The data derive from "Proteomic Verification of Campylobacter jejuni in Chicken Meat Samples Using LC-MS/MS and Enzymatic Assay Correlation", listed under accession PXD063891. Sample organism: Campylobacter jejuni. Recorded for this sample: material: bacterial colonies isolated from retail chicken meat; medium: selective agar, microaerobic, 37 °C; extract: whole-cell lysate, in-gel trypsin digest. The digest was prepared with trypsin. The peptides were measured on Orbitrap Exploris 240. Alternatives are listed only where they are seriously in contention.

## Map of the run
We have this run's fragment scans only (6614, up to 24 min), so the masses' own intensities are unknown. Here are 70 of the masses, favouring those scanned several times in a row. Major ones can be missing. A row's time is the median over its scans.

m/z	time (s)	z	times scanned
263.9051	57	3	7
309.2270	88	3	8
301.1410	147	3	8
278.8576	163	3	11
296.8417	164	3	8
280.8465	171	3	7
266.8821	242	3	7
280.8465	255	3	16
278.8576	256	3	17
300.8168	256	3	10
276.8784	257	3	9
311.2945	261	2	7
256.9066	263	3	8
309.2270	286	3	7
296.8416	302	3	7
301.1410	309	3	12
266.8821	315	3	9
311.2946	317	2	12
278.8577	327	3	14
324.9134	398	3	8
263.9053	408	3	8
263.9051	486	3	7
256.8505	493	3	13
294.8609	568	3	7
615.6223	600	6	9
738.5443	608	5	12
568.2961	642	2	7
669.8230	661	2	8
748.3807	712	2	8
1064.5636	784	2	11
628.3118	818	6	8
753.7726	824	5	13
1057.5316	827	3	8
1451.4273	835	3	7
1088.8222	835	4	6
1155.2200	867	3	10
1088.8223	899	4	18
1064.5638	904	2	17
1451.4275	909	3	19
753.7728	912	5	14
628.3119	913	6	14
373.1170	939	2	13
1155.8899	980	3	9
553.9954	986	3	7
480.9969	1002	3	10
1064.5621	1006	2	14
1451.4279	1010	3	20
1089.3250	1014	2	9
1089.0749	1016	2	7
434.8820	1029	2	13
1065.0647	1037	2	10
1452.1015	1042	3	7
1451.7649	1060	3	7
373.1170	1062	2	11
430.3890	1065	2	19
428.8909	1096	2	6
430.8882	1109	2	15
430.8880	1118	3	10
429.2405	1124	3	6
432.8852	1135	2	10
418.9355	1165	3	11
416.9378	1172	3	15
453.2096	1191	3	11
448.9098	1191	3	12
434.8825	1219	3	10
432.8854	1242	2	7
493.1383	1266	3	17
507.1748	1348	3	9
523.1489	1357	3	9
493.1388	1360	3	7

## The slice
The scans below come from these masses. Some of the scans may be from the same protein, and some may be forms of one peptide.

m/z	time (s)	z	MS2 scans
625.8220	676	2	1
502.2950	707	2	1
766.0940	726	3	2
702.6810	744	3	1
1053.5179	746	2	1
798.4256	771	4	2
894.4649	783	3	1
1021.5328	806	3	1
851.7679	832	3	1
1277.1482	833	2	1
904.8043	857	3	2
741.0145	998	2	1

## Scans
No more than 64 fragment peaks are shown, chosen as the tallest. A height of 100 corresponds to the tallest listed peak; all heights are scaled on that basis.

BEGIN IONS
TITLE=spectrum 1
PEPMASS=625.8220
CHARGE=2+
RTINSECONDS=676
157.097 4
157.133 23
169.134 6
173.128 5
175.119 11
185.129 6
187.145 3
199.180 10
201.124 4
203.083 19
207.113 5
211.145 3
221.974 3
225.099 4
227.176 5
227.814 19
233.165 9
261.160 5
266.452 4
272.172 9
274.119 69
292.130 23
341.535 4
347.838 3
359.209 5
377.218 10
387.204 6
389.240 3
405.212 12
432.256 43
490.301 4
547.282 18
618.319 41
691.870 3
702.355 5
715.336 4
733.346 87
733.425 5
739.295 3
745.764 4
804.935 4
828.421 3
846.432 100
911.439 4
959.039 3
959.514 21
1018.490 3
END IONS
Putative IDs: {"GSFLLDADGTVR": 0.70, "GSFLIDADGTVR": 0.30}
Source protein: 26 kDa antigen (F2N06_02635, A0A6C7UKL4)
Fragment ions (best match): int TV-28 (173.128), y1 (175.119), int LL-28 (199.180), int TV (201.124), int LL (227.176), int FL-28 (233.165), int FL (261.160), b3-18 (274.119), b3 (292.130), a4 (377.218), b4-18 (387.204), b4 (405.212), y4 (432.256), y5 (547.282), y6 (618.319), y7-18 (715.336), y7 (733.346), y8-18 (828.421), y8 (846.432), y9 (959.514)

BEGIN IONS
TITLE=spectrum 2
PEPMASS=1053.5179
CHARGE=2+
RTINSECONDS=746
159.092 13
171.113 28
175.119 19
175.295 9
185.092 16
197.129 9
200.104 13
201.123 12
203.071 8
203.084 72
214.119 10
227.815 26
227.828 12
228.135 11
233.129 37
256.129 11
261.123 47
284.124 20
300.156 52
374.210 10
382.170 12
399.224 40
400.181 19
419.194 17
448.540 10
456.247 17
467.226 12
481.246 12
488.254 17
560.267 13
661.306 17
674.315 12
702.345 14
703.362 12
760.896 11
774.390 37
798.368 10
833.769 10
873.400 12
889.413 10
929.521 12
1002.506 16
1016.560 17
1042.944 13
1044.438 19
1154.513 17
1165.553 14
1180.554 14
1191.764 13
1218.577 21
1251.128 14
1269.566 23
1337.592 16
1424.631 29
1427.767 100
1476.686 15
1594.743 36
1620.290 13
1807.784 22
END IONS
Putative IDs: {"GIEVIGISGDNEFSHFAWK": 0.90}
Source protein: 26 kDa antigen (F2N06_02635, A0A6C7UKL4)
Fragment ions: imm(W) (159.092), b2 (171.113), b3 (300.156), b4 (399.224), y9 (1165.553), y11 (1337.592), y12 (1424.631), y14 (1594.743)

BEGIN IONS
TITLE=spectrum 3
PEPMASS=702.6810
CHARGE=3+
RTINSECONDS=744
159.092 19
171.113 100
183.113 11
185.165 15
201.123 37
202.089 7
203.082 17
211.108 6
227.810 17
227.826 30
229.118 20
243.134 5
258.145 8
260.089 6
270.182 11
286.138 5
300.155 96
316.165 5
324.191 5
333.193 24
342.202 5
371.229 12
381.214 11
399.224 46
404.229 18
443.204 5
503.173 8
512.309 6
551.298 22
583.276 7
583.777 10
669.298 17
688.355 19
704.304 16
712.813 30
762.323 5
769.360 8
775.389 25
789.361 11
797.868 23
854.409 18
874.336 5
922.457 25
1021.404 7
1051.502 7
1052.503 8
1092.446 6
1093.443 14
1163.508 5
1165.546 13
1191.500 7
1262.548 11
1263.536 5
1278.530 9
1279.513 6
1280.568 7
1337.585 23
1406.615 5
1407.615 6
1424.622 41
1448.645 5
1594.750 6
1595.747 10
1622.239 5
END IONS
Same neutral mass as scan 2, at another charge and at about the same time. Shared peaks include scan 2's b2, b3, b4, y9, y11 and y12.
Putative IDs: {"GIEVIGISGDNEFSHFAWK": 0.99}
Source protein: 26 kDa antigen (F2N06_02635, A0A6C7UKL4)
Fragment ions: imm(W) (159.092), b2 (171.113), int IS-18 (183.113), int IS (201.123), int EV-18 (211.108), int EV (229.118), int IE (243.134), int GIS (258.145), int SGD (260.089), int VIG (270.182), b3 (300.155), y2-17 (316.165), int IEV-18 (324.191), y2 (333.193), int IEV (342.202), a4 (371.229), b4-18 (381.214), b4 (399.224), y3 (404.229), int SHFA (443.204), b5 (512.309), y4 (551.298), y9(2+) (583.276), y11(2+) (669.298), y5 (688.355), y12-17(2+) (704.304), y12(2+) (712.813), y13(2+) (769.360), y6 (775.389), y14-17(2+) (789.361), y14(2+) (797.868), y15(2+) (854.409), y7 (922.457), y8 (1051.502), y8+i (1052.503), y9 (1165.546), y10-18 (1262.548), y10-17 (1263.536), y10 (1280.568), y11 (1337.585), y12-18 (1406.615), y12-18+i (1407.615), y12 (1424.622)

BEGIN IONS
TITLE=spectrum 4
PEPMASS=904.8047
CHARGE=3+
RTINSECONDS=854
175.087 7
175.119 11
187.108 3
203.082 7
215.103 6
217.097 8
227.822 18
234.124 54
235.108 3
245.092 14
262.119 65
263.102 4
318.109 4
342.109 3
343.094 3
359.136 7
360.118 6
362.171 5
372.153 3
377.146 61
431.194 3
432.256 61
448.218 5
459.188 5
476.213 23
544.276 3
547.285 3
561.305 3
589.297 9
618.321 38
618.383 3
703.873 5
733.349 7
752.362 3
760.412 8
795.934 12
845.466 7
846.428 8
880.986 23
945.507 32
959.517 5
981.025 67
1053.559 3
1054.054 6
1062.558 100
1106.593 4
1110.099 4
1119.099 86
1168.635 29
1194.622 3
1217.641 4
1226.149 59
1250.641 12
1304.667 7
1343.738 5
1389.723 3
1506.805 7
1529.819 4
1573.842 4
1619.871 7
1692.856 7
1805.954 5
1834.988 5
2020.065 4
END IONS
Putative IDs: {"NFDVLYAEAVALRGSFLLDADGTVR": 0.70, "NFDVLYAEAVALRGSFLIDADGTVR": 0.30}
Source protein: 26 kDa antigen (F2N06_02635, A0A6C7UKL4)
Fragment ions (best match): y1 (175.119), int DV-28 (187.108), int DV (215.103), a2 (234.124), int YA (235.108), b2-17 (245.092), b2 (262.119), int FD (263.102), b3-18 (359.136), b3-17 (360.118), int FDV (362.171), b3 (377.146), y4 (432.256), a4 (448.218), b4-17 (459.188), b4 (476.213), y5 (547.285), a5 (561.305), b5 (589.297), y6 (618.321), y13(2+) (703.873), y7 (733.349), b6 (752.362), y15(2+) (795.934), y16(2+) (845.466), y8 (846.428), y17(2+) (880.986), y18(2+) (945.507), y9 (959.517), y19(2+) (981.025), y20-18(2+) (1053.559), y20-17(2+) (1054.054), y20(2+) (1062.558), y10 (1106.593), y21-18(2+) (1110.099), y21(2+) (1119.099), y22(2+) (1168.635), y23-17(2+) (1217.641), y23(2+) (1226.149), y12 (1250.641), y13-17 (1389.723), y15-17 (1573.842)

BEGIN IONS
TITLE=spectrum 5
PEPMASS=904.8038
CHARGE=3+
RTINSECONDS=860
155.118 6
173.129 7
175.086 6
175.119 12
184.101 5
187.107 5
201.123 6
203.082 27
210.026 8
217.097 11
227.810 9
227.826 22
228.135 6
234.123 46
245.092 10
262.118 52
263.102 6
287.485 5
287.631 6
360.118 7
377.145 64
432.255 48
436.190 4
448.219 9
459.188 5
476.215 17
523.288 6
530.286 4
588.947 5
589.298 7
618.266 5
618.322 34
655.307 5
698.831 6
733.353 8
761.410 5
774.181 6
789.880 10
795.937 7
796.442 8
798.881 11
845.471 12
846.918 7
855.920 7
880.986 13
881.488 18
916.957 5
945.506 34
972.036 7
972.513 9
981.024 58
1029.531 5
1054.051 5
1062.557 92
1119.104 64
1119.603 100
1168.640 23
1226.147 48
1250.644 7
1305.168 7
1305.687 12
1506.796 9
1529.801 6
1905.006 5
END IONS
Putative IDs: {"NFDVLYAEAVALRGSFLLDADGTVR": 0.70, "NFDVLYAEAVALRGSFLIDADGTVR": 0.30}
Source protein: 26 kDa antigen (F2N06_02635, A0A6C7UKL4)
Fragment ions (best match): int TV-28 (173.129), y1 (175.119), int TV (201.123), a2 (234.123), b2-17 (245.092), b2 (262.118), int FD (263.102), b3-17 (360.118), b3 (377.145), y4 (432.255), a4 (448.219), b4-17 (459.188), b4 (476.215), b5 (589.298), y6 (618.322), y7 (733.353), y15(2+) (795.937), y15(2+)+i (796.442), y16(2+) (845.471), y17(2+) (880.986), y17(2+)+i (881.488), y18(2+) (945.506), y19-17(2+) (972.513), y19(2+) (981.024), y20-17(2+) (1054.051), y20(2+) (1062.557), y21(2+) (1119.104), y21(2+)+i (1119.603), y22(2+) (1168.640), y23(2+) (1226.147), y12 (1250.644)

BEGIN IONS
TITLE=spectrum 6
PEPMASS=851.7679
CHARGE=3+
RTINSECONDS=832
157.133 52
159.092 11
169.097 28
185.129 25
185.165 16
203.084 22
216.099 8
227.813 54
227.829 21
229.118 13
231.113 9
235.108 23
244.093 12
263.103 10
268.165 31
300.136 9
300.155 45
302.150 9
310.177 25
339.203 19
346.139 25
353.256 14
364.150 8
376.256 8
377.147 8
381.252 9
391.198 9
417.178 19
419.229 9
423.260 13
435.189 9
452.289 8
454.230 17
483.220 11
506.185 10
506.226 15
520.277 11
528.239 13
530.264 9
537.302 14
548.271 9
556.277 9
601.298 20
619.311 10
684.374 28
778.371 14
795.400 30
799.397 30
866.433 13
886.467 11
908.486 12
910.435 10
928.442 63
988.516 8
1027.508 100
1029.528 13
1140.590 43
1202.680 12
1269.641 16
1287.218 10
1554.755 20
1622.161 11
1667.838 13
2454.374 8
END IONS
Putative IDs: {"ALDFTAPAVLGNNEIVEDFNLYK": 0.99}
Source protein: 26 kDa antigen (F2N06_02635, A0A6C7UKL4)
Fragment ions: a2 (157.133), int AP (169.097), b2 (185.129), int NE-28 (216.099), int LD (229.118), int DF-28 (235.108), int NE (244.093), int DF (263.103), int PAV (268.165), b3 (300.155), y2 (310.177), int APAV (339.203), int DFT-18 (346.139), int DFT (364.150), int DFN (377.147), int PAVL (381.252), y6-18(2+) (391.198), y3 (423.260), int DFTA (435.189), int EDFN (506.185), y4-17 (520.277), b5-18 (530.264), y4 (537.302), b5 (548.271), b6-18 (601.298), b6 (619.311), y5 (684.374), y6 (799.397), b9 (886.467), y7-18 (910.435), y7 (928.442), y8 (1027.508), y9 (1140.590), y10 (1269.641), y13 (1554.755), y14 (1667.838)

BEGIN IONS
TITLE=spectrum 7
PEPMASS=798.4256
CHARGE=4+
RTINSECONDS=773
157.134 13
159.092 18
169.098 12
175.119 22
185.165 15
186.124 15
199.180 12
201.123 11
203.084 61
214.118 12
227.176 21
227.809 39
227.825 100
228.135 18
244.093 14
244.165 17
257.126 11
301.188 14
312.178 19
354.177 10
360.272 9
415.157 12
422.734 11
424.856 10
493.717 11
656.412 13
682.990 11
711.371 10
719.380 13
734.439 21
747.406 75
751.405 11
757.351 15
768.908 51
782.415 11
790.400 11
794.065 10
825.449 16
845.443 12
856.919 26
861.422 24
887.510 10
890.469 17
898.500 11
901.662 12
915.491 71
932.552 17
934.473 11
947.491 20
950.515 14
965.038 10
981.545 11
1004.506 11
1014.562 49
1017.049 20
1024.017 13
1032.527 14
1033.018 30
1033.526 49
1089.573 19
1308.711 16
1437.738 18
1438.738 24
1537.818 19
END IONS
Putative IDs: {"KALDFTAPAVLGNNEIVEDFNLYKNIGPK": 0.90}
Source protein: 26 kDa antigen (F2N06_02635, A0A6C7UKL4)
Fragment ions: y2 (244.165), y3 (301.188), int GNNE (415.157), b8(2+) (422.734), y6 (656.412), y12(2+) (719.380), b7 (747.406), y13(2+) (768.908), y14(2+) (825.449), b9 (915.491), y8 (932.552), b10 (1014.562), y18-17(2+) (1024.017), y18(2+) (1032.527), y11 (1308.711), y12 (1437.738), y12+i (1438.738)

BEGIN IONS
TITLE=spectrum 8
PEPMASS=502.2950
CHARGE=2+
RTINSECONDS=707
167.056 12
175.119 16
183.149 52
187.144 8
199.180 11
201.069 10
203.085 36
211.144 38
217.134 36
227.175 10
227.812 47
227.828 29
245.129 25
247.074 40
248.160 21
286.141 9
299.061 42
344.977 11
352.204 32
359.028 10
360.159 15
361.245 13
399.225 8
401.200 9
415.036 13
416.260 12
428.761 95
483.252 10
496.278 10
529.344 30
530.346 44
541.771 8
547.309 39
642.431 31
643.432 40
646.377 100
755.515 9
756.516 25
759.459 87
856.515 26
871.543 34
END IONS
Putative IDs: {"FPLVADLTK": 0.99}
Source protein: 26 kDa antigen (F2N06_02635, A0A6C7UKL4)
Fragment ions: a2 (217.134), b2 (245.129), y2 (248.160), int VAD (286.141), y3 (361.245), int LVAD (399.225), int ADLT (401.200), y8(2+) (428.761), int PLVAD (496.278), y5 (547.309), y6 (646.377), y7 (759.459), y8 (856.515)

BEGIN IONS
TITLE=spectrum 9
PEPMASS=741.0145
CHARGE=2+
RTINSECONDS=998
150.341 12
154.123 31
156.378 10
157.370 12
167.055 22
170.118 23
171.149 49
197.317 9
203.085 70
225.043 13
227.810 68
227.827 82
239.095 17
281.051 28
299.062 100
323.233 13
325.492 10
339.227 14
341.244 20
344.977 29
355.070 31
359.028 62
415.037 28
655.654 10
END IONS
Putative IDs: none found

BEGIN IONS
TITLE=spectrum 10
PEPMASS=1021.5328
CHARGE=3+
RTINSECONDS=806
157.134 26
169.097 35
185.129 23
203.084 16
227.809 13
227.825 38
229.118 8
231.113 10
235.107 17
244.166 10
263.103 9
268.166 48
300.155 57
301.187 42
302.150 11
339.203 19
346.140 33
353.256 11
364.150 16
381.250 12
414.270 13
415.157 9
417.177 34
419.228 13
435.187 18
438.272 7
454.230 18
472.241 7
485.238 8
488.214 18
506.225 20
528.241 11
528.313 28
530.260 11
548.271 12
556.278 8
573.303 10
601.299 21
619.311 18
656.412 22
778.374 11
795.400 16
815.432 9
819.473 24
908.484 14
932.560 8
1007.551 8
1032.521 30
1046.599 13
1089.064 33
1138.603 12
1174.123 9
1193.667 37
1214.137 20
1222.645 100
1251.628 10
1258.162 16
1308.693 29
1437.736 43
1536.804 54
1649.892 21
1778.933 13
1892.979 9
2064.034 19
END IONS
Compared with scan 7, the neutral mass is about 128.10 Da lighter. The peaks in common include that scan's y2, y3, y6, y8, y11, y12 and y18(2+). Moved by the same mass: scan 7's b7 to 619.311 (b6 here).
Putative IDs: {"ALDFTAPAVLGNNEIVEDFNLYKNIGPK": 0.99}
Source protein: 26 kDa antigen (F2N06_02635, A0A6C7UKL4)
Fragment ions: a2 (157.134), int AP (169.097), b2 (185.129), int LD (229.118), int DF-28 (235.107), y2 (244.166), int DF (263.103), int PAV (268.166), b3 (300.155), y3 (301.187), int APAV (339.203), int DFT-18 (346.140), int DFT (364.150), int PAVL (381.250), y4 (414.270), int GNNE (415.157), int DFTA (435.187), int PAVLG (438.272), y5 (528.313), b5-18 (530.260), b5 (548.271), b6-18 (601.299), b6 (619.311), y6 (656.412), y7 (819.473), y8 (932.560), y18(2+) (1032.521), y9 (1046.599), y19(2+) (1089.064), y20(2+) (1138.603), y21(2+) (1174.123), y10 (1193.667), y22-17(2+) (1214.137), y22(2+) (1222.645), y23(2+) (1258.162), y11 (1308.693), y12 (1437.736), y13 (1536.804), y14 (1649.892), y15 (1778.933), y16 (1892.979), y18 (2064.034)

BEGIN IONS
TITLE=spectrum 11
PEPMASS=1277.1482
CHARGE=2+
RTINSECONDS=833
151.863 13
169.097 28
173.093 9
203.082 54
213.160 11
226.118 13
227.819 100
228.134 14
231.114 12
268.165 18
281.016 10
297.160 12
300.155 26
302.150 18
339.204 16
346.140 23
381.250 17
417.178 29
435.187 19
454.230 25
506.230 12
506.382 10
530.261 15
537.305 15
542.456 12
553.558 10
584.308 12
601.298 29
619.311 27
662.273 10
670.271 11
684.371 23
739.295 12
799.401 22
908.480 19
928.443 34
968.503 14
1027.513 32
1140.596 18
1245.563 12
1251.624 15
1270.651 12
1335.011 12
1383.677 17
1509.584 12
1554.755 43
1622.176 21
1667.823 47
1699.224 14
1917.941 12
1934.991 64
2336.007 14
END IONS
Same neutral mass as scan 6, in a different charge state and at about the same time. Shared peaks include scan 6's y4, y5, y6, y7, y8, y9, y13 and y14.
Putative IDs: {"ALDFTAPAVLGNNEIVEDFNLYK": 0.99}
Source protein: 26 kDa antigen (F2N06_02635, A0A6C7UKL4)
Fragment ions: int PAV (268.165), b3 (300.155), int APAV (339.204), int PAVL (381.250), int DFTA (435.187), b5-18 (530.261), y4 (537.305), b6-18 (601.298), b6 (619.311), y5 (684.371), y6 (799.401), y7 (928.443), y8 (1027.513), y9 (1140.596), y10-18 (1251.624), y11 (1383.677), y13 (1554.755), y14 (1667.823), y17 (1934.991)

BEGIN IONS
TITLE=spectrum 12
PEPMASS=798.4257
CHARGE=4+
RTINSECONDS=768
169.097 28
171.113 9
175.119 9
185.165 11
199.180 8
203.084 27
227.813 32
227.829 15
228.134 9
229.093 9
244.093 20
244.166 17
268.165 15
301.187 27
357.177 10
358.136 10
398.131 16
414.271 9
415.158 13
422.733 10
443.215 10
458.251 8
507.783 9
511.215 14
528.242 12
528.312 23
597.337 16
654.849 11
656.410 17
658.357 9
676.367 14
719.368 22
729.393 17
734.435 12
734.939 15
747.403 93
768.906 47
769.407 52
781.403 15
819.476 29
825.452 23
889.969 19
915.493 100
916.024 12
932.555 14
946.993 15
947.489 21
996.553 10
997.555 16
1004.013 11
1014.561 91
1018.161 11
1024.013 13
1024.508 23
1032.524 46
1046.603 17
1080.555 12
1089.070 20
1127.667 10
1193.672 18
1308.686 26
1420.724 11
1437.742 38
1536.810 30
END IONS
Same precursor as scan 7 and at about the same time. Recurring here: that scan's y6, y8, y11, y12, y12(2+), y13(2+), y14(2+) and y18(2+).
Putative IDs: {"KALDFTAPAVLGNNEIVEDFNLYKNIGPK": 0.99}
Source protein: 26 kDa antigen (F2N06_02635, A0A6C7UKL4)
Fragment ions: int AP (169.097), int AV (171.113), int NL (228.134), int NN (229.093), int NE (244.093), y2 (244.166), int PAV (268.165), y3 (301.187), int NEI (357.177), int NNE (358.136), y4 (414.271), int GNNE (415.158), b8(2+) (422.733), b9(2+) (458.251), b10(2+) (507.783), y5 (528.312), y10(2+) (597.337), y11(2+) (654.849), y6 (656.410), b6-18 (658.357), b6 (676.367), y12(2+) (719.368), b7-18 (729.393), b7 (747.403), y13(2+) (768.906), y13(2+)+i (769.407), y7 (819.476), y14(2+) (825.452), y15(2+) (889.969), b9 (915.493), y8 (932.555), y16(2+) (946.993), y16(2+)+i (947.489), b10-18 (996.553), y17(2+) (1004.013), b10 (1014.561), y18-17(2+) (1024.013), y18-17(2+)+i (1024.508), y18(2+) (1032.524), y9 (1046.603), y19-17(2+) (1080.555), y19(2+) (1089.070), y10 (1193.672), y11 (1308.686), y12-17 (1420.724), y12 (1437.742), y13 (1536.810)

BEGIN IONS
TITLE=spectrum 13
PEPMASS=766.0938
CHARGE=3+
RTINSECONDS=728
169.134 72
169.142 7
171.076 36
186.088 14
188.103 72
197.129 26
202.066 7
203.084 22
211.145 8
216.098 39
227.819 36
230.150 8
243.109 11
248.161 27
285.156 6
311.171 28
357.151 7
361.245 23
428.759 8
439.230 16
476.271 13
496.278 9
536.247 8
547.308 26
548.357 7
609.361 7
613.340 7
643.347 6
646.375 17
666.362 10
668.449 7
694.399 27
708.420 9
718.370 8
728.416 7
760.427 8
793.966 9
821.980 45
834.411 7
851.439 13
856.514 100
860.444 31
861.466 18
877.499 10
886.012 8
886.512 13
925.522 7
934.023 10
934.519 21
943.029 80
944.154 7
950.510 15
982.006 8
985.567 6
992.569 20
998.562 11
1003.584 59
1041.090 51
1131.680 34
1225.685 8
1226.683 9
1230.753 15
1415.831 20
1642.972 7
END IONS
Compared with scan 8, this peptide measures about 1292.68 Da heavier. Recurring here: that scan's y2, y3, y5, y6, y8 and y8(2+).
Putative IDs: {"NTPVNQGGIGQVKFPLVADLTK": 0.99}
Source protein: 26 kDa antigen (F2N06_02635, A0A6C7UKL4)
Fragment ions: int PV-28 (169.134), int QG (186.088), a2 (188.103), int PV (197.129), int PL (211.145), b2 (216.098), y2-18 (230.150), int NQ (243.109), y2 (248.161), a3 (285.156), int PVN (311.171), int NQGG (357.151), y3 (361.245), y8(2+) (428.759), int PVNQ (439.230), y4 (476.271), int PLVAD (496.278), y5 (547.308), int PLVADL (609.361), y6 (646.375), y20(3+) (694.399), y13(2+) (708.420), precursor-17(3+) (760.427), y16(2+) (821.980), y8 (856.514), y17-17(2+) (877.499), y17(2+) (886.012), y17(2+)+i (886.512), y18-18(2+) (934.023), y18-17(2+) (934.519), y18(2+) (943.029), y9-18 (985.567), y19(2+) (992.569), y9 (1003.584), y20(2+) (1041.090), y10 (1131.680), y11 (1230.753), y13 (1415.831), y16 (1642.972)

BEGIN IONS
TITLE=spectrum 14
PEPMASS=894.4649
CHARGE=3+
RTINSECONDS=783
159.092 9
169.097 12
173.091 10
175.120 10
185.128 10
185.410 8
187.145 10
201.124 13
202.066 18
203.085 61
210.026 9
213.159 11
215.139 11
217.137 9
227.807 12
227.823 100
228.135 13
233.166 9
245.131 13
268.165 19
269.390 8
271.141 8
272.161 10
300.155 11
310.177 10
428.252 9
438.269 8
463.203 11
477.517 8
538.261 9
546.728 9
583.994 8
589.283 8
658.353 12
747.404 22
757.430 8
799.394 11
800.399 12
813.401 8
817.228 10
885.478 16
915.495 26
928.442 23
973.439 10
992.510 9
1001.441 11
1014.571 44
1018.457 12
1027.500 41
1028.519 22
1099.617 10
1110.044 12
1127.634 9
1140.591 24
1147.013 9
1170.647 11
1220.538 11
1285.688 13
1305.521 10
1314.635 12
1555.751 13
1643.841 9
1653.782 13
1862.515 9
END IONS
Against scan 6, the neutral mass is about 128.09 Da heavier. Shared peaks include that scan's y2, y6, y7, y8 and y9. Shifted by that mass: scan 6's b3 to 428.252 (b4 here), b6 to 747.404 (b7 here), b9 to 1014.571 (b10 here).
Putative IDs: {"KALDFTAPAVLGNNEIVEDFNLYK": 0.90}
Source protein: 26 kDa antigen (F2N06_02635, A0A6C7UKL4)
Fragment ions: int PAV (268.165), int ALD (300.155), y2 (310.177), b4 (428.252), int PAVLG (438.269), b6-18 (658.353), b7 (747.404), y6 (799.394), b9 (915.495), y7 (928.442), b10 (1014.571), y8 (1027.500), b11 (1127.634), y9 (1140.591)

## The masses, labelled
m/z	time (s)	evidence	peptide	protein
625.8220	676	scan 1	GSFLLDADGTVR (I or L uncertain)	26 kDa antigen (A0A6C7UKL4)
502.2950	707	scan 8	FPLVADLTK	26 kDa antigen (A0A6C7UKL4)
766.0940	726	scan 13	NTPVNQGGIGQVKFPLVADLTK	26 kDa antigen (A0A6C7UKL4)
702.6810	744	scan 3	GIEVIGISGDNEFSHFAWK	26 kDa antigen (A0A6C7UKL4)
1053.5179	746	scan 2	GIEVIGISGDNEFSHFAWK	26 kDa antigen (A0A6C7UKL4)
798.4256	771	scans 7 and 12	KALDFTAPAVLGNNEIVEDFNLYKNIGPK	26 kDa antigen (A0A6C7UKL4)
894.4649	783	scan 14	KALDFTAPAVLGNNEIVEDFNLYK	26 kDa antigen (A0A6C7UKL4)
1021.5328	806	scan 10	ALDFTAPAVLGNNEIVEDFNLYKNIGPK	26 kDa antigen (A0A6C7UKL4)
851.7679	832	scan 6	ALDFTAPAVLGNNEIVEDFNLYK	26 kDa antigen (A0A6C7UKL4)
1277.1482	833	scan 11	ALDFTAPAVLGNNEIVEDFNLYK	26 kDa antigen (A0A6C7UKL4)
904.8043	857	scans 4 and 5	NFDVLYAEAVALRGSFLLDADGTVR (I or L uncertain)	26 kDa antigen (A0A6C7UKL4)
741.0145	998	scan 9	unlabelled	-

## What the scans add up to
- Scans 1, 2, 3, 4, 5, 6, 7, 8, 10, 11, 12, 13 and 14: 9 peptides of 26 kDa antigen (F2N06_02635, A0A6C7UKL4). These scans cover residues 6-34, 67-107 and 112-136 of its 198 residues.